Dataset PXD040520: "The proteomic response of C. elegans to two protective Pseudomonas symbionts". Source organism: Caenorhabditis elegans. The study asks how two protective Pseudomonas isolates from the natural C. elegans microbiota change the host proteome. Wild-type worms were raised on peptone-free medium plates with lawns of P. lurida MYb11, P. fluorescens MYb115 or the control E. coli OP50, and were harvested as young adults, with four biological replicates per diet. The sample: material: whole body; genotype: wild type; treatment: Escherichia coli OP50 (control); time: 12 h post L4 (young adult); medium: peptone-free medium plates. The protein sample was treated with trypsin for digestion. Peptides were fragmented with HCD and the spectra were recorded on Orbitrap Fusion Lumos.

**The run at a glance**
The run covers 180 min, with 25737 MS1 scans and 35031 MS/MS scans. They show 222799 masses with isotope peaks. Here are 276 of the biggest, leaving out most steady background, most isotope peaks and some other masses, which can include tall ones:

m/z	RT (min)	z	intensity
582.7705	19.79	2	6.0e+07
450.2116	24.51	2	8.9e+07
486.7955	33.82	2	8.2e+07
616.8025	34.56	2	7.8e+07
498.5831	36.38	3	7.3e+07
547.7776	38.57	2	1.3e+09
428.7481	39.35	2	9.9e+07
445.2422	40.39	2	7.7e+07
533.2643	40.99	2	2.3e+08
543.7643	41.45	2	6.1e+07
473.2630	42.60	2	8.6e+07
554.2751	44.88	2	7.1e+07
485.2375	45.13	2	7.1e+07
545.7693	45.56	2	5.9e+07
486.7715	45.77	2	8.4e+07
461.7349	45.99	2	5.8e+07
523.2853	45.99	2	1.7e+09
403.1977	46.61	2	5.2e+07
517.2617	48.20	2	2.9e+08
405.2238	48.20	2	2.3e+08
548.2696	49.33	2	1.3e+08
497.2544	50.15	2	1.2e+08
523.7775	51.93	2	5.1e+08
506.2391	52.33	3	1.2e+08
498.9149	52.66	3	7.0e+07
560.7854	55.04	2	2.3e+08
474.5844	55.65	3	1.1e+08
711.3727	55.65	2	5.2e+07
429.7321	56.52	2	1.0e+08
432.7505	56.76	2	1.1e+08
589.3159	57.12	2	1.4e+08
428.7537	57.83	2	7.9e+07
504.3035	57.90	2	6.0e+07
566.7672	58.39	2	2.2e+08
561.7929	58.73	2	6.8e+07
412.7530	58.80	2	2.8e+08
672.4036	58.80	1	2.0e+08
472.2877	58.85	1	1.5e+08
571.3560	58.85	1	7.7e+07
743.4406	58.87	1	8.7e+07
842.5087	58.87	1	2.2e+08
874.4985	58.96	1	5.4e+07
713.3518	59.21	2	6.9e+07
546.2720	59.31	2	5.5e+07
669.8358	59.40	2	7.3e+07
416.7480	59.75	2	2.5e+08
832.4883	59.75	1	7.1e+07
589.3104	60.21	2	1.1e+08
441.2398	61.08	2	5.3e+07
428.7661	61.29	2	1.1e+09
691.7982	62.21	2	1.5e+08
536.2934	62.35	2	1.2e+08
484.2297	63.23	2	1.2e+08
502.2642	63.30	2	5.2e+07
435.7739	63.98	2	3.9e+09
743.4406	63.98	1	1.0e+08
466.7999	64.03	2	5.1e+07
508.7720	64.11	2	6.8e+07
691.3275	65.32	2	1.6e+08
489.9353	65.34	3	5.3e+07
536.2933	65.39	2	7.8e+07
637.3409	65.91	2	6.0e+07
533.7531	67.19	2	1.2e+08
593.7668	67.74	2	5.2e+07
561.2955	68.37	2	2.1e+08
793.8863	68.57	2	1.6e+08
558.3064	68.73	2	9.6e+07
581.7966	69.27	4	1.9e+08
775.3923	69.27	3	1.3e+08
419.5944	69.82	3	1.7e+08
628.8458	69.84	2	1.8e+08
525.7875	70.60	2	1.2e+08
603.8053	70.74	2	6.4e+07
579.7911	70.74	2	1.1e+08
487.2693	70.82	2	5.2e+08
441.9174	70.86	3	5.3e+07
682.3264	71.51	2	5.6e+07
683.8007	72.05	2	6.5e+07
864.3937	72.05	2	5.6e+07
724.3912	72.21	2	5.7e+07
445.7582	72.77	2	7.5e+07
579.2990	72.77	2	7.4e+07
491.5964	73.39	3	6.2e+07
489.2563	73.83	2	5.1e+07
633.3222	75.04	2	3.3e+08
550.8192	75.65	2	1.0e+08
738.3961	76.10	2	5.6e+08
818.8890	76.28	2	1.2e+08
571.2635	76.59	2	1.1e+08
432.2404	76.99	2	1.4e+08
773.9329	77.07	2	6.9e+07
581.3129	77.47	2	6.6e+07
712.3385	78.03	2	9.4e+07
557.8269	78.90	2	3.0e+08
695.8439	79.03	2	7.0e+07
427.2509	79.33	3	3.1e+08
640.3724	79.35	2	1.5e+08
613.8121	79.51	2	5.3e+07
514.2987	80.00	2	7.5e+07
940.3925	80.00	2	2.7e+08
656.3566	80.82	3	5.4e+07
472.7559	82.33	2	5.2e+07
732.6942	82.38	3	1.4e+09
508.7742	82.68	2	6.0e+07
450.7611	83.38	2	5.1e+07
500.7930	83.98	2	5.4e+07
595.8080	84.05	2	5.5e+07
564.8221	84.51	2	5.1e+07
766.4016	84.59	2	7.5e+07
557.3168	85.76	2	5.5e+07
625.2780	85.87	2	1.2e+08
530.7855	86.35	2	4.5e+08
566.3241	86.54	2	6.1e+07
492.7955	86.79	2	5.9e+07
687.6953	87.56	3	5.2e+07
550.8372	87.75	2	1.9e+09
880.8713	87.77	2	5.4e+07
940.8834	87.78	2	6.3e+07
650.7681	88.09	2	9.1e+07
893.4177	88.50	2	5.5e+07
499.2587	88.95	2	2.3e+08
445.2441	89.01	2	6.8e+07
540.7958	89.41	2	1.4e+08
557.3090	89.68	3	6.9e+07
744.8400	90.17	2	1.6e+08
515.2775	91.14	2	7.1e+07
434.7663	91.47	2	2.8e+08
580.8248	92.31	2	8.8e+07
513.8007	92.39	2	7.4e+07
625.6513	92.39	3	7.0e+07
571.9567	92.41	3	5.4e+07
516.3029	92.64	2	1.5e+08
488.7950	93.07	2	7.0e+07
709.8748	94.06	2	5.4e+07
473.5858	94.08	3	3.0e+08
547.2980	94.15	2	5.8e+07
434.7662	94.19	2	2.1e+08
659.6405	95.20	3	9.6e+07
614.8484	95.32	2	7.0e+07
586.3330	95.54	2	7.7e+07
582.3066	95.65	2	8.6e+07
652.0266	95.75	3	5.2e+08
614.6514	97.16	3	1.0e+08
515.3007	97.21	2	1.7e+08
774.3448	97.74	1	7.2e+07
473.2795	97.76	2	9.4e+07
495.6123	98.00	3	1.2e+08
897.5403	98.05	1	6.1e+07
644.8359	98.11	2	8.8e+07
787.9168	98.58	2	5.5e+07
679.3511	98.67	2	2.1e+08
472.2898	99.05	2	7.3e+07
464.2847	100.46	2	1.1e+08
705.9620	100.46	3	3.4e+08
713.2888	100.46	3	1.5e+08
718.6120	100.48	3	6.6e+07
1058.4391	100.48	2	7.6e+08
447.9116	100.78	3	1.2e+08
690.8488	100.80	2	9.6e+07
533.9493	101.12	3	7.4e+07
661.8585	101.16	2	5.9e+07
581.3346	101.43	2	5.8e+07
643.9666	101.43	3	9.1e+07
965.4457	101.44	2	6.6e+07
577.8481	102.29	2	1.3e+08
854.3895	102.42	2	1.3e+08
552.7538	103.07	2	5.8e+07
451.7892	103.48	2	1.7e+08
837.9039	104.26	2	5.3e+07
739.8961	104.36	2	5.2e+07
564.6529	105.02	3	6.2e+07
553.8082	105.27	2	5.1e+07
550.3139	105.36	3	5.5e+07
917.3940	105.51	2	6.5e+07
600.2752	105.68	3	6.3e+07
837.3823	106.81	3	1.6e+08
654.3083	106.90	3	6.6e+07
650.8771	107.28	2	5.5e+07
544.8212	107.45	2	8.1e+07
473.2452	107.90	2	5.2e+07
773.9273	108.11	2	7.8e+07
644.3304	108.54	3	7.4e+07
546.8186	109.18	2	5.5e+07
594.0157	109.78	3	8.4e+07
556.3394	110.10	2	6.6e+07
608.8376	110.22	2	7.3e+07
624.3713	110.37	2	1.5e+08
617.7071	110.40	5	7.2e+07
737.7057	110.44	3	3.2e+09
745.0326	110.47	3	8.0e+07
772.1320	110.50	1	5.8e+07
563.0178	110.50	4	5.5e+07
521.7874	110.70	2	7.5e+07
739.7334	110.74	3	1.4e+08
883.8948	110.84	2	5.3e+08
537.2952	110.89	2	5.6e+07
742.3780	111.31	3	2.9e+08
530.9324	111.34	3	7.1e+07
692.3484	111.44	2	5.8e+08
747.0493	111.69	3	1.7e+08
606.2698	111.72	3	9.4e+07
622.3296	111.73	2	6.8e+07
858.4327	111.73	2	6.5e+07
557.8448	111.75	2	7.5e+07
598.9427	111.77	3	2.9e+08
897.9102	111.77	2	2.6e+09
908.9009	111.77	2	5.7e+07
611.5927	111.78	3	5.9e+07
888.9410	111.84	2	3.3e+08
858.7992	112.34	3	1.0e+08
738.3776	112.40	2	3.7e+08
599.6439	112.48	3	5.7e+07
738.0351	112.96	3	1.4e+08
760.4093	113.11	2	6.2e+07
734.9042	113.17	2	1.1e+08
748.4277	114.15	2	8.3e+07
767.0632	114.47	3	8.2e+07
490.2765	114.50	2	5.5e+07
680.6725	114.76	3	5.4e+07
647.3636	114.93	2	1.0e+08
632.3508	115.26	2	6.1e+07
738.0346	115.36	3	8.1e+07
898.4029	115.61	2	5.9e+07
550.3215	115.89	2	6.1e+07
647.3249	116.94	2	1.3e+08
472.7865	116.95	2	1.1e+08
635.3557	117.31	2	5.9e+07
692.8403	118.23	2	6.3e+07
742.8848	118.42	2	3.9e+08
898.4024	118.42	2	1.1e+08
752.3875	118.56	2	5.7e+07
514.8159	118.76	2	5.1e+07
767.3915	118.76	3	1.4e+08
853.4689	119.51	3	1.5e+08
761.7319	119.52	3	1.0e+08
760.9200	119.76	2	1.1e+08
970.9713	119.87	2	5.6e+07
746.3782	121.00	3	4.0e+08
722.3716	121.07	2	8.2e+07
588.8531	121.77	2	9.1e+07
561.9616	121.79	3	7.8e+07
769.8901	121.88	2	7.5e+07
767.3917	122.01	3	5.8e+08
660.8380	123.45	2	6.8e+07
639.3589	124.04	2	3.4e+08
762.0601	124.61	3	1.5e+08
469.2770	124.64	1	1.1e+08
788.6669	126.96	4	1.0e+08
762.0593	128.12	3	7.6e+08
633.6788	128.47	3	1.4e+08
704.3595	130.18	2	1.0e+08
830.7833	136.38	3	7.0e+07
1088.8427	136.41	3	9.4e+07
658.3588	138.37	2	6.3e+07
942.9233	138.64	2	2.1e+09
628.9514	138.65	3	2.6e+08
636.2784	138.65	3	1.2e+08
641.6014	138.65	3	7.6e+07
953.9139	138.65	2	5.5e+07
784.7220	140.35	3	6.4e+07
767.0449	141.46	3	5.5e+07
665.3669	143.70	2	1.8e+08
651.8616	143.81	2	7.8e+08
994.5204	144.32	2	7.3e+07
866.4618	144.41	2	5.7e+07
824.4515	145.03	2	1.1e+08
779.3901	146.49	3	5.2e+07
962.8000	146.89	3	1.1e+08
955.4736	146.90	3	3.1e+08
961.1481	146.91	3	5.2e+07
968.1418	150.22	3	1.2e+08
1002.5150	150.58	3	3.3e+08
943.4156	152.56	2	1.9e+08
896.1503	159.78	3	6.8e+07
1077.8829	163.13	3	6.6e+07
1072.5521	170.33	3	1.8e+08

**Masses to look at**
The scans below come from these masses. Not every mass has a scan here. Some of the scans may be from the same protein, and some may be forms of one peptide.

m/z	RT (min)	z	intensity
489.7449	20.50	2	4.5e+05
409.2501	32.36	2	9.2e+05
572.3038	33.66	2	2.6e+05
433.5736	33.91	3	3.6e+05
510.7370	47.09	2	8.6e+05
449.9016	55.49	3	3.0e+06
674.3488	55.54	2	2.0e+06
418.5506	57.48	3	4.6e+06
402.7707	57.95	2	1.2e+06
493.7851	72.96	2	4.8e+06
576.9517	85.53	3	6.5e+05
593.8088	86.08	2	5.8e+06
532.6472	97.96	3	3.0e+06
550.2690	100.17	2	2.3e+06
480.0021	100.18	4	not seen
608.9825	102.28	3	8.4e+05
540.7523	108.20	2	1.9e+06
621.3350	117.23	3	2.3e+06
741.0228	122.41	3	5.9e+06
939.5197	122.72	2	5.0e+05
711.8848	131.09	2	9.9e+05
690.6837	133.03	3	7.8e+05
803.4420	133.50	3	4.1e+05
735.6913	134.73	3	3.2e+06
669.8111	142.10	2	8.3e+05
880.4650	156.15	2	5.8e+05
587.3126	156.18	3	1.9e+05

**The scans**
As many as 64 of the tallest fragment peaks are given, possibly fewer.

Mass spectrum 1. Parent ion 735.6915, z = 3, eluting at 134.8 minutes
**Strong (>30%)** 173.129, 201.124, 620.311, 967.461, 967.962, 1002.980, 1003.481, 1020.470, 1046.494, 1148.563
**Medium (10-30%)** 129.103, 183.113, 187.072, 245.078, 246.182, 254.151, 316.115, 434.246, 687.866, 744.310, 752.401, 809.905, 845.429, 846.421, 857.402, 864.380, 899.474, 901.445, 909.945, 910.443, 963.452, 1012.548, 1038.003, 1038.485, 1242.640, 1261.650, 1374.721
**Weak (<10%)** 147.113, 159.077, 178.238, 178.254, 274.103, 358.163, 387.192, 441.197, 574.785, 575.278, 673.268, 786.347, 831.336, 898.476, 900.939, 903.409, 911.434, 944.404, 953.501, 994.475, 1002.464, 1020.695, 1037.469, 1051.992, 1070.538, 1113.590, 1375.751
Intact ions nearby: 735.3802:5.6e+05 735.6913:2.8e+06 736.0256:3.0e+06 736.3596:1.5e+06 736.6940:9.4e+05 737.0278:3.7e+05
Labelled peaks: 147.113 is y1, 246.182 is y2, 434.246 is y4, 620.311 is y6, 864.380 is y8, 963.452 is y9, 1020.470 is y10, 1148.563 is y11, 574.785 is y11(2+), 1261.650 is y12, 1374.721 is y13, 687.866 is y13(2+), 752.401 is y14(2+), 809.905 is y15(2+), 845.429 is y16(2+), 909.945 is y17(2+), 967.461 is y18(2+), 1002.980 is y19(2+), 1046.494 is y20(2+), 201.124 is b2, 387.192 is b4, 831.336 is b8, 1242.640 is b12, 129.103 is y1-18, 1002.464 is y10-18, 900.939 is y17-18(2+), 901.445 is y17-17(2+), 994.475 is y19-17(2+), 183.113 is b2-18, 254.151 is b3-18, 173.129 is a2, 159.077 is internal-SA, 187.072 is internal-AD, 245.078 is internal-DE, 274.103 is internal-SAD, 316.115 is internal-ADE, 358.163 is internal-DEL, 910.443 is y17(2+) 13C, 967.962 is y18(2+) 13C, 1003.481 is y19(2+) 13C
Possible sequences:
1. LSADEADELLKGVEDGEGMVK (confidence 0.99)
From: Myosin, essential light chain (mlc-3, P53014)

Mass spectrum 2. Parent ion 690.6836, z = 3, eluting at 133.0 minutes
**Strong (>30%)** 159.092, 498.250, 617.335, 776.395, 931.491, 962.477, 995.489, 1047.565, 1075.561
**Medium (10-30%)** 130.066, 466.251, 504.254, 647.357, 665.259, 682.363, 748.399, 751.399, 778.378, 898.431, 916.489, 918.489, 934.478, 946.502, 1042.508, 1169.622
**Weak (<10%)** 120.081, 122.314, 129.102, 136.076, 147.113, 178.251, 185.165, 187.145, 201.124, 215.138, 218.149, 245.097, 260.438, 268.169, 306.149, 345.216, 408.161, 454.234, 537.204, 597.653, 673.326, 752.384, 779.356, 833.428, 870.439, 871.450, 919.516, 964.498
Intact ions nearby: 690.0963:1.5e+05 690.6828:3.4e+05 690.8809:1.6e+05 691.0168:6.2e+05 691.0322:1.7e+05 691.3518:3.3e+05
Labelled peaks: 147.113 is y1, 218.149 is y2, 751.399 is y6, 898.431 is y7, 995.489 is y8, 498.250 is y8(2+), 647.357 is b5, 776.395 is b6, 962.477 is b7, 1075.561 is b8, 129.102 is y1-18, 201.124 is y2-17, 931.491 is y8-64, 466.251 is y8-64(2+), 748.399 is a6, 934.478 is a7, 1047.565 is a8, 187.145 is internal-LT-28, 215.138 is internal-LT, 245.097 is internal-PM[Oxidation], 408.161 is internal-PM[Oxidation]Y, 537.204 is internal-PM[Oxidation]YE, 665.259 is internal-PM[Oxidation]YEQ, 120.081 is immonium F, 136.076 is immonium Y, 159.092 is immonium W
Possible sequences:
1. RLTFEEWLPM[Oxidation]YEQLAK (confidence 0.99)
From: Myosin, essential light chain (mlc-3, P53014)

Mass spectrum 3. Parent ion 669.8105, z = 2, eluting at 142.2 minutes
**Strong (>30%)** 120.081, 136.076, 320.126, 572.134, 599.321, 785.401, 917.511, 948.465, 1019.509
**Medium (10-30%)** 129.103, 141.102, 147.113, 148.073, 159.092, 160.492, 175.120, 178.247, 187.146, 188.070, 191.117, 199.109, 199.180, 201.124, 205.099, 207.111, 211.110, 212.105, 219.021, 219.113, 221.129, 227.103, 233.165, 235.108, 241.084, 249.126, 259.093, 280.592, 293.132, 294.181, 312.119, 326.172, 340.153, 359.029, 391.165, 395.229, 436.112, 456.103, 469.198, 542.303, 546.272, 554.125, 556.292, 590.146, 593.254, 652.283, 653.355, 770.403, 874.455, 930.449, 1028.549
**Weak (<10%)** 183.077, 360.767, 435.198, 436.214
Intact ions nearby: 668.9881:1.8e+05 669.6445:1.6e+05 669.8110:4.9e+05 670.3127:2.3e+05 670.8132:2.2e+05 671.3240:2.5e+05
Labelled peaks: 147.113 is y1, 294.181 is y2, 395.229 is y3, 542.303 is y4, 599.321 is y5, 785.401 is y6, 948.465 is y7, 1019.509 is y8, 320.126 is b3, 391.165 is b4, 129.103 is y1-18, 930.449 is y7-18, 191.117 is internal-FA-28, 205.099 is internal-GF, 219.113 is internal-FA, 221.129 is internal-FT-28, 235.108 is internal-AY, 249.126 is internal-FT, 120.081 is immonium F, 136.076 is immonium Y, 159.092 is immonium W
Possible sequences:
1. GDFAYWGFTFK (confidence 0.99)
From: Glycoside hydrolase family 31 N-terminal domain-containing protein (aagr-4, O17352)

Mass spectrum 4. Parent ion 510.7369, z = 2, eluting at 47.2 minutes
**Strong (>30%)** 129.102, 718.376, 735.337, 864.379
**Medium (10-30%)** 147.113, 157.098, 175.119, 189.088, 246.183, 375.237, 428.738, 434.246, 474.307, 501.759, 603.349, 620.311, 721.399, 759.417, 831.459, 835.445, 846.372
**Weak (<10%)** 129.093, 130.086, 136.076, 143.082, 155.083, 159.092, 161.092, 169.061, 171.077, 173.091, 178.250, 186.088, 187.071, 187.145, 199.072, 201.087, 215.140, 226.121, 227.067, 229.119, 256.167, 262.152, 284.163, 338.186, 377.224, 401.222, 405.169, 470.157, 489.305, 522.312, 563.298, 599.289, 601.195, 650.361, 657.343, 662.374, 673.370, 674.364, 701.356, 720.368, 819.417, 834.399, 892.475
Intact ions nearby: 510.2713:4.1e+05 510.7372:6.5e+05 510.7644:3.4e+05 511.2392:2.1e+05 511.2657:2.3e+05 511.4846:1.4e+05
Relative to scan 1, this peptide measures about 1184.59 Da lighter. The peaks in common include that scan's y1, y2, y4, y6 and y8.
Labelled peaks: 147.113 is y1, 246.183 is y2, 377.224 is y3, 434.246 is y4, 620.311 is y6, 735.337 is y7, 864.379 is y8, 157.098 is b2, 130.086 is y1-17, 846.372 is y8-18, 129.102 is a2
Possible sequences:
1. GVEDGEGMVK (confidence 0.99)
From: Myosin, essential light chain (mlc-3, P53014)

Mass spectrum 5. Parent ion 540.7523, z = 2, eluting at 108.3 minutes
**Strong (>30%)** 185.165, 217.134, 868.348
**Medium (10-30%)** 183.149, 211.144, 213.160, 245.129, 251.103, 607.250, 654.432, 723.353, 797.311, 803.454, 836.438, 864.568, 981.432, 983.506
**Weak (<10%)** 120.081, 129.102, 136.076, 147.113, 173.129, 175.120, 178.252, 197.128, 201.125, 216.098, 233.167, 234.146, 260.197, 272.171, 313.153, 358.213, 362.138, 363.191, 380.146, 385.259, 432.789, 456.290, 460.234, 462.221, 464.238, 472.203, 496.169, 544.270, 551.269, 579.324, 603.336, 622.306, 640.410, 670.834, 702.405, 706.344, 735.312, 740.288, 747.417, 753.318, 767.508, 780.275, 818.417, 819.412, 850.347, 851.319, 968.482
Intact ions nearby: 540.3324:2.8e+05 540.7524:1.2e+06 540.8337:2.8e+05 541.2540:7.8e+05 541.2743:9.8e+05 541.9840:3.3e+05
Labelled peaks: 496.169 is y4, 740.288 is y6, 797.311 is y7, 868.348 is y8, 981.432 is y9, 213.160 is b2, 819.412 is b8, 851.319 is y8-17, 185.165 is a2, 607.250 is internal-PFPD[Cation:Na]Q, 120.081 is immonium F
Possible sequences:
1. VLAGPFPDQD, carrying a sodium ion in place of a proton (+21.982 Da) at an undetermined site (confidence 0.90)
From: Myosin, essential light chain (mlc-3, P53014)

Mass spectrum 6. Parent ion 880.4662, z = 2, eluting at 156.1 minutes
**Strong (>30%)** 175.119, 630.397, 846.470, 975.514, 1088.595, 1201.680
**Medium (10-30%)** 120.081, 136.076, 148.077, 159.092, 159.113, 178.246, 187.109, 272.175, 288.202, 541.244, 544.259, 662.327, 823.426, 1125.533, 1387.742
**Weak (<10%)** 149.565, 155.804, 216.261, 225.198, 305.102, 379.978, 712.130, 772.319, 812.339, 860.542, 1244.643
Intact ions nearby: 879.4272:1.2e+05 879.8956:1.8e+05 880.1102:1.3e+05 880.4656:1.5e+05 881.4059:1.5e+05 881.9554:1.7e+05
Labelled peaks: 175.119 is y1, 288.202 is y2, 630.397 is y6, 846.470 is y8, 975.514 is y9, 1088.595 is y10, 1201.680 is y11, 1387.742 is y12, 187.109 is b2, 541.244 is b5-18, 159.113 is a2, 159.092 is immonium W
Possible sequences:
1. SVADWILETDGTALLR (confidence 0.99)
From: DNA-directed RNA polymerase II subunit RPB1 (ama-1, P16356)

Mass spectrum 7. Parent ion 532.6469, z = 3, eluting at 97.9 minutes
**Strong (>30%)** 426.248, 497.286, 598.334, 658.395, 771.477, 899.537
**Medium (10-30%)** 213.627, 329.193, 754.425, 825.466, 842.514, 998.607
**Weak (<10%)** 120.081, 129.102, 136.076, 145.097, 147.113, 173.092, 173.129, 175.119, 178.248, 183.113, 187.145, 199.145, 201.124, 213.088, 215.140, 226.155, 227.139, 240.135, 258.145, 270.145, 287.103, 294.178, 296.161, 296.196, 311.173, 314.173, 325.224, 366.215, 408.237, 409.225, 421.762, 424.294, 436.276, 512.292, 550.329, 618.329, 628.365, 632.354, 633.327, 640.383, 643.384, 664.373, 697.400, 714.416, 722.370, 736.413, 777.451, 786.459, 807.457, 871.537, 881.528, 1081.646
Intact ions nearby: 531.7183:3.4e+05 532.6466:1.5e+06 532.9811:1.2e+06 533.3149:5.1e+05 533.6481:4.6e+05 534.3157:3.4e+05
Labelled peaks: 175.119 is y1, 329.193 is y3, 426.248 is y4, 213.627 is y4(2+), 497.286 is y5, 598.334 is y6, 697.400 is y7, 754.425 is y8, 825.466 is y9, 226.155 is b2, 325.224 is b3, 424.294 is b4, 658.395 is b6, 771.477 is b7, 842.514 is b8, 421.762 is b8(2+), 899.537 is b9, 998.607 is b10, 550.329 is b11(2+), 408.237 is y4-18, 409.225 is y4-17, 736.413 is y8-18, 807.457 is y9-18, 640.383 is b6-18, 881.528 is b9-18, 1081.646 is b11-18, 871.537 is a9, 145.097 is internal-TA-28, 173.092 is internal-TA, 173.129 is internal-VT-28, 183.113 is internal-VT-18, 199.145 is internal-VV, 201.124 is internal-VT, 240.135 is internal-GVT-18, 258.145 is internal-GVT, 270.145 is internal-TAP, 296.196 is internal-PVV, 643.384 is internal-PVVSFI, 120.081 is immonium F
Possible sequences:
1. KPVVSFIAGVTAPPGR (confidence 0.99)
From: Succinate--CoA ligase [ADP/GDP-forming] subunit alpha, mitochondrial (sucl-1, P53596)

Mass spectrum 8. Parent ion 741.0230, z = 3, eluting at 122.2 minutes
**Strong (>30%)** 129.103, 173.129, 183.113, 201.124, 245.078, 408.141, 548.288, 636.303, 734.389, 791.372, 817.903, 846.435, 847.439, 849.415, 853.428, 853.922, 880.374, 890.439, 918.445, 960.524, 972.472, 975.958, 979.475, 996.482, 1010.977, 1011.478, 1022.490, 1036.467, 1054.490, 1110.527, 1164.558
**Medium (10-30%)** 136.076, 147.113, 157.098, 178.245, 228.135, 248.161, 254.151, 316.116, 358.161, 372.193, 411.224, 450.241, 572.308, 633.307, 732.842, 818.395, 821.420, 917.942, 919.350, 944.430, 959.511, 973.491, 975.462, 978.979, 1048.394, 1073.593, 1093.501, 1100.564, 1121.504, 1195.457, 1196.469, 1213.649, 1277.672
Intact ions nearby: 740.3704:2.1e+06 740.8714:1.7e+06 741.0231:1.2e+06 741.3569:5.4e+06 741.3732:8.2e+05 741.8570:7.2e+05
Compared with scan 1, the neutral mass is about 15.99 Da heavier. Recurring here: scan 1's b2 and y1. Shifted by that mass: that scan's y4 to 450.241, y6 to 636.303, y8 to 880.374, y10 to 1036.467, y11 to 1164.558.
Labelled peaks: 147.113 is y1, 450.241 is y4, 636.303 is y6, 880.374 is y8, 1036.467 is y10, 1164.558 is y11, 817.903 is y15(2+), 853.428 is y16(2+), 917.942 is y17(2+), 975.462 is y18(2+), 1010.977 is y19(2+), 1054.490 is y20(2+), 201.124 is b2, 944.430 is b9, 129.103 is y1-18, 572.308 is y6-64, 972.472 is y10-64, 1100.564 is y11-64, 1213.649 is y12-64, 821.420 is y16-64(2+), 978.979 is y19-64(2+), 1022.490 is y20-64(2+), 183.113 is b2-18, 254.151 is b3-18, 173.129 is a2, 316.116 is internal-ADE, 358.161 is internal-DEL, 918.445 is y17(2+) 13C, 975.958 is y18(2+) 13C, 979.475 is y19-64(2+) 13C, 1011.478 is y19(2+) 13C
Possible sequences:
1. LSADEADELLKGVEDGEGM[Oxidation]VK (confidence 0.99)
From: Myosin, essential light chain (mlc-3, P53014)

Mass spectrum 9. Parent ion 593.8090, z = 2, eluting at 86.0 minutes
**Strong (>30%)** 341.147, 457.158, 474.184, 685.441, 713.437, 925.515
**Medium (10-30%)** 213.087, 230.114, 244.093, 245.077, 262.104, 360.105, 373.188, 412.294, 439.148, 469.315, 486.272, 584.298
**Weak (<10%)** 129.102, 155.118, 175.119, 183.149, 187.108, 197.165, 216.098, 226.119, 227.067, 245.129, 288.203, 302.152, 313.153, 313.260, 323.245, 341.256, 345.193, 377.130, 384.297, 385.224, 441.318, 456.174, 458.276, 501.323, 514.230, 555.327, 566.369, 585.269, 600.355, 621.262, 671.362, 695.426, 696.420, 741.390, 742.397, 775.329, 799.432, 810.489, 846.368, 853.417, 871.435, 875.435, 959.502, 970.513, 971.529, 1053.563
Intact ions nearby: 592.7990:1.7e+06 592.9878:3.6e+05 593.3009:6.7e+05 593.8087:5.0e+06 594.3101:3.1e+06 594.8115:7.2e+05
Labelled peaks: 262.104 is y2, 377.130 is y3, 474.184 is y4, 775.329 is y7, 846.368 is y8, 341.256 is b3, 412.294 is b4, 469.315 is b5, 566.369 is b6, 713.437 is b7, 810.489 is b8, 925.515 is b9, 244.093 is y2-18, 245.077 is y2-17, 360.105 is y3-17, 456.174 is y4-18, 457.158 is y4-17, 323.245 is b3-18, 695.426 is b7-18, 313.260 is a3, 384.297 is a4, 441.318 is a5, 685.441 is a7, 213.087 is internal-PD, 226.119 is internal-AGP, 245.129 is internal-PF, 302.152 is internal-GPF, 341.147 is internal-PDQ, 373.188 is internal-AGPF, 585.269 is internal-PFPDQ
Possible sequences:
1. KVLAGPFPDQD (confidence 0.99)
From: Myosin, essential light chain (mlc-3, P53014)

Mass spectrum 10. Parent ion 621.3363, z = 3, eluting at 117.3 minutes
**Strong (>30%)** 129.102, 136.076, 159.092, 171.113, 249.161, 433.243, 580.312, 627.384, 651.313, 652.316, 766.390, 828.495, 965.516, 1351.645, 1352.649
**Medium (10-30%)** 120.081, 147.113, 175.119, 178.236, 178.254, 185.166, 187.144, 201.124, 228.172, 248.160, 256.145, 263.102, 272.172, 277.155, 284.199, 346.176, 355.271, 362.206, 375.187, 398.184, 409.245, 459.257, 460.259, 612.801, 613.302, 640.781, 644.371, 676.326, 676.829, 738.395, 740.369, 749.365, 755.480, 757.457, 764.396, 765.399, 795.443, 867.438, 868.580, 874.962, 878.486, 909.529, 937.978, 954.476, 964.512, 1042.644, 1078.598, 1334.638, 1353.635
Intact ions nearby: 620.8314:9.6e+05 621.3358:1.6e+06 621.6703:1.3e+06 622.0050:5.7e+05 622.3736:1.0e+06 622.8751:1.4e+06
Labelled peaks: none
Possible sequences: unknown

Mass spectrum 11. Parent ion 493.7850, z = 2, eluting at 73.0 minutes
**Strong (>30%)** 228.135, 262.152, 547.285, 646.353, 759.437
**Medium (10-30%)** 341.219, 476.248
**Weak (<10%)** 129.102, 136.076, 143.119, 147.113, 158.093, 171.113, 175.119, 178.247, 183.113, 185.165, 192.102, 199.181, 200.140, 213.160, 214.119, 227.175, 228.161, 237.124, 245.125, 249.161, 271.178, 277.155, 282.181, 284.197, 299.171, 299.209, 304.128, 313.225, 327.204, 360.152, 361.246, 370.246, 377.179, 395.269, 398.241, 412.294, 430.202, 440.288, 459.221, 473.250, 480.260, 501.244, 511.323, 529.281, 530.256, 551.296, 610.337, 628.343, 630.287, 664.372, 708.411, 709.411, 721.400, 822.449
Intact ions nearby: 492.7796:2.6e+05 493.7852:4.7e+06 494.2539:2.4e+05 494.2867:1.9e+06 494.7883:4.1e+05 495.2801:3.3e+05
Labelled peaks: 175.119 is y1, 262.152 is y2, 377.179 is y3, 476.248 is y4, 547.285 is y5, 646.353 is y6, 759.437 is y7, 228.135 is b3, 341.219 is b4, 440.288 is b5, 511.323 is b6, 158.093 is y1-17, 245.125 is y2-17, 360.152 is y3-17, 459.221 is y4-17, 530.256 is y5-17, 628.343 is y6-18, 200.140 is a3, 313.225 is a4, 412.294 is a5, 143.119 is internal-GI-28, 171.113 is internal-GI, 185.165 is internal-IV-28, 199.181 is internal-II-28, 213.160 is internal-IV, 227.175 is internal-II, 284.197 is internal-GII
Possible sequences:
1. GGIIVAVDSR (confidence 0.99)
From: Proteasome subunit pbs-5 (pbs-5, Q9XUV0)

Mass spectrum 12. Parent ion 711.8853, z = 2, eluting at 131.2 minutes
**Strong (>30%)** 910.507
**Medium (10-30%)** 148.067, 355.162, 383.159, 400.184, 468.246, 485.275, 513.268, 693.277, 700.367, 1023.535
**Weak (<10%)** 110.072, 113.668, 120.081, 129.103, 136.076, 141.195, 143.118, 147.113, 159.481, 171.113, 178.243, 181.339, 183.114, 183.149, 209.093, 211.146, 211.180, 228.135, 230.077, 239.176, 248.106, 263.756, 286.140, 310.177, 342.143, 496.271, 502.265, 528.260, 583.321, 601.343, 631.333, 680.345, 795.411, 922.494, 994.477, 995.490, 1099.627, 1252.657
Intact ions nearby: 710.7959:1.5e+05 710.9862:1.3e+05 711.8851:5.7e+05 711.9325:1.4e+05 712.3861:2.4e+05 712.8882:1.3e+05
Labelled peaks: 147.113 is y1, 310.177 is y2, 700.367 is y6, 910.507 is y8, 1252.657 is y11, 171.113 is b2, 286.140 is b3, 400.184 is b4, 513.268 is b5, 129.103 is y1-18, 383.159 is b4-17, 143.118 is a2, 485.275 is a5, 183.149 is internal-LP-28, 211.146 is internal-LP, 228.135 is internal-NL, 230.077 is internal-DN, 502.265 is internal-PIGFS, 120.081 is immonium F, 136.076 is immonium Y
Possible sequences:
1. GLDNLPIGFSVYK (confidence 0.99)
From: Calpain catalytic domain-containing protein (clp-7, Q9N4B1)

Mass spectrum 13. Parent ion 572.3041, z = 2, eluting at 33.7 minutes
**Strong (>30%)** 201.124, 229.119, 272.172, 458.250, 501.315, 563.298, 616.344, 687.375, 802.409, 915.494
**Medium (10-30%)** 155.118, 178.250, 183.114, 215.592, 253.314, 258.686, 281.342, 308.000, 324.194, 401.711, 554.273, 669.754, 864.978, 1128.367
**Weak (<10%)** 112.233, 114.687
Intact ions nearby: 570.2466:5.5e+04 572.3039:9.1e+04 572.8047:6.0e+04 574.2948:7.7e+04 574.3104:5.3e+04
Labelled peaks: 272.172 is y2, 501.315 is y4, 616.344 is y5, 687.375 is y6, 802.409 is y7, 401.711 is y7(2+), 915.494 is y8, 458.250 is y8(2+), 229.119 is b2, 324.194 is b3-18, 201.124 is a2, 563.298 is precursor-18(2+)
Possible sequences:
1. EVLDADTKPR (confidence 0.99)
From: Glycoside hydrolase family 31 N-terminal domain-containing protein (aagr-4, O17352)

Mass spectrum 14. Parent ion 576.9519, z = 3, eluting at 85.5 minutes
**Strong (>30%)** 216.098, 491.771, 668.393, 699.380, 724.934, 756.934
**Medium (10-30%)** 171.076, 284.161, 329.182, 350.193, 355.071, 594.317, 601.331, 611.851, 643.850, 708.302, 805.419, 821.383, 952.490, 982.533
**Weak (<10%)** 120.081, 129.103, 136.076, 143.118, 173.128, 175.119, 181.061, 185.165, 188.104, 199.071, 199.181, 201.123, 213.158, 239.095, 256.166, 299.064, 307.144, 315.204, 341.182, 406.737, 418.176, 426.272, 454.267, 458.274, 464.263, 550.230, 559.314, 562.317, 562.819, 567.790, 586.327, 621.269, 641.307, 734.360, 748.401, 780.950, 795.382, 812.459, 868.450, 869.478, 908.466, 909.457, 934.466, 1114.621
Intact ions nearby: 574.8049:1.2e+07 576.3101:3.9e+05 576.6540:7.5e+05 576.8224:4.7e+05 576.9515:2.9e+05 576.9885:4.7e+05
Labelled peaks: 307.144 is y2, 550.230 is y4, 621.269 is y5, 708.302 is y6, 821.383 is y7, 934.466 is y8, 213.158 is b2, 641.307 is b6, 795.382 is b8, 908.466 is b9, 129.103 is y1-18, 418.176 is y3-17, 185.165 is a2
Possible sequences:
1. LVGPNC[Carbamidomethyl]PGIISADQC[Carbamidomethyl]K (confidence 0.90)
From: Succinate--CoA ligase [ADP/GDP-forming] subunit alpha, mitochondrial (sucl-1, P53596)

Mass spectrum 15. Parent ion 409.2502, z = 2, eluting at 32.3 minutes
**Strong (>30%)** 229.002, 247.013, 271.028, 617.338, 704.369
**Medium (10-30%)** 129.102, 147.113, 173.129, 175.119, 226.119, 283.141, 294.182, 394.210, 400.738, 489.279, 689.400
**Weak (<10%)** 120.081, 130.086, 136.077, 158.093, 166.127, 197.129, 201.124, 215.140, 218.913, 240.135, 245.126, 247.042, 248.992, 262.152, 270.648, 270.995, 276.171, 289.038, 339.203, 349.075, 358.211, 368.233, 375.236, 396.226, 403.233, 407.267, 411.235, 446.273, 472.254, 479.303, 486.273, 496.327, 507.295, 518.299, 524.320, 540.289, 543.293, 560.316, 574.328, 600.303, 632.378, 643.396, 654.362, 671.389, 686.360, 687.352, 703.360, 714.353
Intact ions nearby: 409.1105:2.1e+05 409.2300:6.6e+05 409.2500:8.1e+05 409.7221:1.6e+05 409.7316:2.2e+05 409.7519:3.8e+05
Labelled peaks: 147.113 is y1, 294.182 is y2, 407.267 is y3, 632.378 is y5, 689.400 is y6, 411.235 is b4, 524.320 is b5, 671.389 is b6, 129.102 is y1-18, 130.086 is y1-17, 276.171 is y2-18, 518.299 is y4-17, 394.210 is b4-17, 507.295 is b5-17, 654.362 is b6-17, 496.327 is a5, 643.396 is a6, 400.738 is precursor-17(2+), 120.081 is immonium F
Possible sequences:
1. KGPQIFK (confidence 0.99)
From: Proteasome subunit pbs-5 (pbs-5, Q9XUV0)

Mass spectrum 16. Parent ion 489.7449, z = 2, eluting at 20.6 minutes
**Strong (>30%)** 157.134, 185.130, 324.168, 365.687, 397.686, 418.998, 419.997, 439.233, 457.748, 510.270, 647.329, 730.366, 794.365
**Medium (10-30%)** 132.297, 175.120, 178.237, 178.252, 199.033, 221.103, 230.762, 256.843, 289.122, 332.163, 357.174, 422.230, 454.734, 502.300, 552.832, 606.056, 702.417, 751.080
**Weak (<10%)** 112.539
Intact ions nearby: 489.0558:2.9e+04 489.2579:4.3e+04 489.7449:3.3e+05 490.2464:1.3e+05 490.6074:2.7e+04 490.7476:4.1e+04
Labelled peaks: 175.120 is y1, 439.233 is y3, 510.270 is y4, 647.329 is y5, 324.168 is y5(2+), 794.365 is y6, 397.686 is y6(2+), 185.130 is b2, 332.163 is b3, 730.366 is y6-64, 365.687 is y6-64(2+), 157.134 is a2, 457.748 is precursor-64(2+)
Possible sequences:
1. AIM[Oxidation]HATYR (confidence 0.99)
From: Proteasome subunit pbs-5 (pbs-5, Q9XUV0)

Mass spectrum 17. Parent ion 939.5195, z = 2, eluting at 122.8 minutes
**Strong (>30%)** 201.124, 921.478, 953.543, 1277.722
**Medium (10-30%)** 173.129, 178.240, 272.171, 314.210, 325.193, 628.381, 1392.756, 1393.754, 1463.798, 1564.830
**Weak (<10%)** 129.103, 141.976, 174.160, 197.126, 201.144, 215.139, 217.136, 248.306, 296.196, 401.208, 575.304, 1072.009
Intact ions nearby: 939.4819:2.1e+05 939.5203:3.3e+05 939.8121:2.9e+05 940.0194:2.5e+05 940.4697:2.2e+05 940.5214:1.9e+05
Labelled peaks: 272.171 is y2, 628.381 is y6, 953.543 is y9, 1277.722 is y12, 1392.756 is y13, 1463.798 is y14, 1564.830 is y15, 201.124 is b2, 314.210 is b3, 296.196 is b3-18, 173.129 is a2, 215.139 is internal-IT, 1393.754 is y13 13C
Possible sequences:
1. TVITADPNLPIDTVGVPR (confidence 0.90)
From: DNA-directed RNA polymerase II subunit RPB1 (ama-1, P16356)

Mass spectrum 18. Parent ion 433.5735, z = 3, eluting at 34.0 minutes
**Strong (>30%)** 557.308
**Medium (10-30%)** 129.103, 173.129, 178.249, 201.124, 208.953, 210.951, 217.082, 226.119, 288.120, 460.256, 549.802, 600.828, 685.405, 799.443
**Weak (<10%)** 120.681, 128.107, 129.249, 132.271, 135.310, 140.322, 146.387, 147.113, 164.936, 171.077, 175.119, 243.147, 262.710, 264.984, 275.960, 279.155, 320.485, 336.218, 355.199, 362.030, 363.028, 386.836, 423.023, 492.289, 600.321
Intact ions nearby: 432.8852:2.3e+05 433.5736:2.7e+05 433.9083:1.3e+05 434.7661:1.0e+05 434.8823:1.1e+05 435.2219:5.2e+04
Labelled peaks: 175.119 is y1, 460.256 is y4, 557.308 is y5, 279.155 is y5(2+), 685.405 is y6, 799.443 is y7, 492.289 is y9(2+), 549.802 is y10(2+), 600.321 is y11(2+), 201.124 is b2, 173.129 is a2, 217.082 is internal-TD, 243.147 is internal-NK, 288.120 is internal-TDA, 600.828 is y11(2+) 13C
Possible sequences:
1. VTDALNKPPTSR (confidence 0.99)
From: Proteasomal ubiquitin receptor ADRM1 homolog (rpn-13, Q09289)

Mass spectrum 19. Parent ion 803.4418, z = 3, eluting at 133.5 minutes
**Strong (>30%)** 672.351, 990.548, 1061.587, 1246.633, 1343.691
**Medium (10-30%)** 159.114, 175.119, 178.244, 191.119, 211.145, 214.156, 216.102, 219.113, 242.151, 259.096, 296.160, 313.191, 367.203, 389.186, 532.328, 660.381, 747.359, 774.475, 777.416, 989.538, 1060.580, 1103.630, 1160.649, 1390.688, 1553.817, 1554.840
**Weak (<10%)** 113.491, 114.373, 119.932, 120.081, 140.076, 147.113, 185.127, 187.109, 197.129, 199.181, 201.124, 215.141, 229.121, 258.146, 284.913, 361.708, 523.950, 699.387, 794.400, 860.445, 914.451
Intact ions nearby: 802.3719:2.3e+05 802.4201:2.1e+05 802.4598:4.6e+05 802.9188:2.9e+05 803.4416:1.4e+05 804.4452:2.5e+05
Labelled peaks: 175.119 is y1, 747.359 is y6, 860.445 is y7, 1246.633 is y11, 1343.691 is y12, 672.351 is y12(2+), 1553.817 is y14, 777.416 is y14(2+), 699.387 is y20(3+), 242.151 is b2, 313.191 is b3, 914.451 is y8-17, 296.160 is b3-17, 367.203 is b4-17, 214.156 is a2, 185.127 is internal-LA, 191.119 is internal-AF-28, 197.129 is internal-LT-18, 201.124 is internal-VT, 211.145 is internal-PL, 215.141 is internal-LT, 219.113 is internal-AF, 258.146 is internal-TGV, 120.081 is immonium F
Possible sequences:
1. QLAALTGVTPLPPAFALGYHQSR (confidence 0.90)
From: Glycoside hydrolase family 31 N-terminal domain-containing protein (aagr-4, O17352)

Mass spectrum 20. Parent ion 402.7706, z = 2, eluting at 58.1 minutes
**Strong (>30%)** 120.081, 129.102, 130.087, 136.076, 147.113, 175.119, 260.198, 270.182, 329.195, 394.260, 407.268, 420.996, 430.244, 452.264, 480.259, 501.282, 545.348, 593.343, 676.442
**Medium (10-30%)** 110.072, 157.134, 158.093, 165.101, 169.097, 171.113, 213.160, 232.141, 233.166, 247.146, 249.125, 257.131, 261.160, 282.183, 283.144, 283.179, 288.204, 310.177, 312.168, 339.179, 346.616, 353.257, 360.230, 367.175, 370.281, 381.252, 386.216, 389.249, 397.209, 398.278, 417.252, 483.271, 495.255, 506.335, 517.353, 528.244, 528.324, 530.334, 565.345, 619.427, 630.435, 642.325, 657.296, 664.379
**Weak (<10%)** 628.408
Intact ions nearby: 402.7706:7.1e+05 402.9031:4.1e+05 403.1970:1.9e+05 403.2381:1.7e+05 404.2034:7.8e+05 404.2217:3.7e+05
Labelled peaks: 147.113 is y1, 260.198 is y2, 407.268 is y3, 506.335 is y4, 676.442 is y6, 398.278 is b4, 545.348 is b5, 129.102 is y1-18, 130.087 is y1-17, 169.097 is b2-17, 282.183 is b3-17, 381.252 is b4-17, 528.324 is b5-17, 370.281 is a4, 517.353 is a5, 394.260 is precursor-17(2+), 270.182 is internal-GLV, 360.230 is internal-LVF, 417.252 is internal-GLVF, 120.081 is immonium F
Possible sequences:
1. KGLVFIK (confidence 0.99)
From: Proteasomal ubiquitin receptor ADRM1 homolog (rpn-13, Q09289)

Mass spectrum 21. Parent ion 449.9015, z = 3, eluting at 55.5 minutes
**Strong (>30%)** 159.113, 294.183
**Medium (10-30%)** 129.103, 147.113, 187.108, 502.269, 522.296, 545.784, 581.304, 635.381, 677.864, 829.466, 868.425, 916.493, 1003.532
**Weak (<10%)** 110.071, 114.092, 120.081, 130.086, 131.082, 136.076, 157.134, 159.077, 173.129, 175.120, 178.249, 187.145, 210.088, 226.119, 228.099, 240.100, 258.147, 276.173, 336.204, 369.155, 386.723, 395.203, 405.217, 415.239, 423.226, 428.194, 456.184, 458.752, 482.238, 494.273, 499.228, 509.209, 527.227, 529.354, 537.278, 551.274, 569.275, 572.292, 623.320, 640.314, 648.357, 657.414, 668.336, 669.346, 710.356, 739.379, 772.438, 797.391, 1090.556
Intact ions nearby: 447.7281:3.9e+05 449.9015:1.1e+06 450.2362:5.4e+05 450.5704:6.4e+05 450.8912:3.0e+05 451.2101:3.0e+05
Labelled peaks: 147.113 is y1, 294.183 is y2, 423.226 is y3, 522.296 is y4, 635.381 is y5, 772.438 is y6, 386.723 is y6(2+), 829.466 is y7, 415.239 is y7(2+), 916.493 is y8, 458.752 is y8(2+), 1003.532 is y9, 502.269 is y9(2+), 1090.556 is y10, 545.784 is y10(2+), 581.304 is y11(2+), 187.108 is b2, 258.147 is b3, 129.103 is y1-18, 130.086 is y1-17, 276.173 is y2-18, 405.217 is y3-18, 537.278 is y10-17(2+), 572.292 is y11-18(2+), 159.113 is a2, 131.082 is internal-AS-28, 159.077 is internal-AS, 369.155 is internal-SSGH, 110.071 is immonium H, 120.081 is immonium F
Possible sequences:
1. SVASSSGHIVEFK (confidence 0.99)
From: Proteasomal ubiquitin receptor ADRM1 homolog (rpn-13, Q09289)

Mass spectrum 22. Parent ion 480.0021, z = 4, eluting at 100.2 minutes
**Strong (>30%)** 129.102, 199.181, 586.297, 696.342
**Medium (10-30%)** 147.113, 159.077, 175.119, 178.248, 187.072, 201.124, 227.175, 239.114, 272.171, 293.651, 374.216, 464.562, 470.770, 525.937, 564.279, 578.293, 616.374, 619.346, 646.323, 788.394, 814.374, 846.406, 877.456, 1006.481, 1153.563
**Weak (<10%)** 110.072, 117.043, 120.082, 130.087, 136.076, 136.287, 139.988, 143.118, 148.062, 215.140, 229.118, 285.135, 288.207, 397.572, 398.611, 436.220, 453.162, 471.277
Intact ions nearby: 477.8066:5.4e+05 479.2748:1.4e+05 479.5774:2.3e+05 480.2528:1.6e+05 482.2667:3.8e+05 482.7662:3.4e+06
Labelled peaks: 175.119 is y1, 374.216 is y3, 586.297 is y5, 293.651 is y5(2+), 877.456 is y7, 1153.563 is y9, 696.342 is y11(2+), 464.562 is y11(3+), 788.394 is y13(2+), 525.937 is y13(3+), 564.279 is y14(3+), 227.175 is b2, 285.135 is y5-17(2+), 199.181 is a2, 159.077 is internal-DA-28, 187.072 is internal-DA, 201.124 is internal-ID-28, 215.140 is internal-LT, 229.118 is internal-ID, 239.114 is internal-TH, 110.072 is immonium H, 120.082 is immonium F, 136.076 is immonium Y
Possible sequences:
1. LIDALTHFEYKPDQAR (confidence 0.99)
From: U3 small nucleolar ribonucleoprotein protein MPP10 (CELE_Y75B8A.7, Q9XW58)

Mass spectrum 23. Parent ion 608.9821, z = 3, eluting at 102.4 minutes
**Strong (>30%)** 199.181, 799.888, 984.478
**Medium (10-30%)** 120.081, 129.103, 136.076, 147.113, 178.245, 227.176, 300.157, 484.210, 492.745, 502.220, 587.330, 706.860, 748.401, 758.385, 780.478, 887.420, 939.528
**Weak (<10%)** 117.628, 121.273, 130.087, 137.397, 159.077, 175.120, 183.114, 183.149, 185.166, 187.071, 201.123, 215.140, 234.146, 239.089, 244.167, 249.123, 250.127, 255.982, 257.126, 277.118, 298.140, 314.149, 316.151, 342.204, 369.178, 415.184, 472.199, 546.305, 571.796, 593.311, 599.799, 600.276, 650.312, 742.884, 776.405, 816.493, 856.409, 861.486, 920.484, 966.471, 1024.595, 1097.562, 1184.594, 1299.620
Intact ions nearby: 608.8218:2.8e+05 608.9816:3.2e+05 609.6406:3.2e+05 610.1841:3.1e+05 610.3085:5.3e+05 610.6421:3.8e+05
Labelled peaks: 147.113 is y1, 546.305 is y4, 758.385 is y6, 887.420 is y7, 984.478 is y8, 492.745 is y8(2+), 1097.562 is y9, 1184.594 is y10, 1299.620 is y11, 650.312 is y11(2+), 706.860 is y12(2+), 799.888 is y14(2+), 227.176 is b2, 342.204 is b3, 129.103 is y1-18, 130.087 is y1-17, 966.471 is y8-18, 199.181 is a2, 159.077 is internal-DA-28, 183.114 is internal-SL-18, 187.071 is internal-DA, 201.123 is internal-SL, 298.140 is internal-LDS-18, 300.157 is internal-IDA, 316.151 is internal-LDS, 415.184 is internal-DALD
Possible sequences:
1. LIDALDSLPEPDRNEK (confidence 0.99)
From: protein-synthesizing GTPase (tufm-2, G5EDF5)

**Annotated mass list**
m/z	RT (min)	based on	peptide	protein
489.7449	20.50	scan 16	AIM[Oxidation]HATYR	pbs-5
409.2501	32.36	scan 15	KGPQIFK	pbs-5
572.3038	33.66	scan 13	EVLDADTKPR	aagr-4
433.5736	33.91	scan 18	VTDALNKPPTSR	rpn-13
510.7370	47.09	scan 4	GVEDGEGMVK	mlc-3
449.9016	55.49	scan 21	SVASSSGHIVEFK	rpn-13
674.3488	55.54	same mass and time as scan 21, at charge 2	SVASSSGHIVEFK	rpn-13
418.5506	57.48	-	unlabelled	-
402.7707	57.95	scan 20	KGLVFIK	rpn-13
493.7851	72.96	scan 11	GGIIVAVDSR	pbs-5
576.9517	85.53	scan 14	LVGPNC[Carbamidomethyl]PGIISADQC[Carbamidomethyl]K	sucl-1
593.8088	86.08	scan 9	KVLAGPFPDQD	mlc-3
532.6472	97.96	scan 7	KPVVSFIAGVTAPPGR	sucl-1
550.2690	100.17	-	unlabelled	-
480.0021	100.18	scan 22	LIDALTHFEYKPDQAR	U3 small nucleolar ribonucleoprotein protein MPP10 (Q9XW58)
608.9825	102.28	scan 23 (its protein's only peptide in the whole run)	LIDALDSLPEPDRNEK	tufm-2 (rests on one peptide)
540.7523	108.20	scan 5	VLAGPFPDQD with a sodium ion in place of a proton (+21.982 Da) (unlocalised)	mlc-3
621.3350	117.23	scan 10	unlabelled	-
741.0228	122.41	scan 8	LSADEADELLKGVEDGEGM[Oxidation]VK	mlc-3
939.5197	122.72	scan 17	TVITADPNLPIDTVGVPR	ama-1
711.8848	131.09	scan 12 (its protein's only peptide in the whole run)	GLDNLPIGFSVYK	clp-7 (rests on one peptide)
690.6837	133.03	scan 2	RLTFEEWLPM[Oxidation]YEQLAK	mlc-3
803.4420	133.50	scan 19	QLAALTGVTPLPPAFALGYHQSR	aagr-4
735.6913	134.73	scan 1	LSADEADELLKGVEDGEGMVK	mlc-3
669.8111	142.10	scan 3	GDFAYWGFTFK	aagr-4
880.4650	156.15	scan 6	SVADWILETDGTALLR	ama-1
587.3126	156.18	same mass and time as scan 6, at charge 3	SVADWILETDGTALLR	ama-1

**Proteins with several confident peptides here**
- Scans 1, 2, 4, 5, 8 and 9: 5 peptides of Myosin, essential light chain (mlc-3, P53014). These scans cover residues 60-75, 116-136 and 143-153 of its 153 residues.
- Scans 3, 13 and 19: 3 peptides of Glycoside hydrolase family 31 N-terminal domain-containing protein (aagr-4, O17352). These scans cover residues 289-298, 330-352 and 810-820 of its 903 residues.
- Scans 6 and 17: 2 peptides of DNA-directed RNA polymerase II subunit RPB1 (ama-1, P16356). These scans cover residues 359-376 and 1322-1337 of its 1856 residues.
- Scans 7 and 14: 2 peptides of Succinate--CoA ligase [ADP/GDP-forming] subunit alpha, mitochondrial (sucl-1, P53596). These scans cover residues 145-160 and 258-273 of its 322 residues.
- Scans 11, 15 and 16: 3 peptides of Proteasome subunit pbs-5 (pbs-5, Q9XUV0). These scans cover residues 81-90, 178-184 and 230-237 of its 284 residues.
- Scans 18, 20 and 21: 3 peptides of Proteasomal ubiquitin receptor ADRM1 homolog (rpn-13, Q09289). These scans cover residues 10-22, 45-51 and 124-135 of its 374 residues.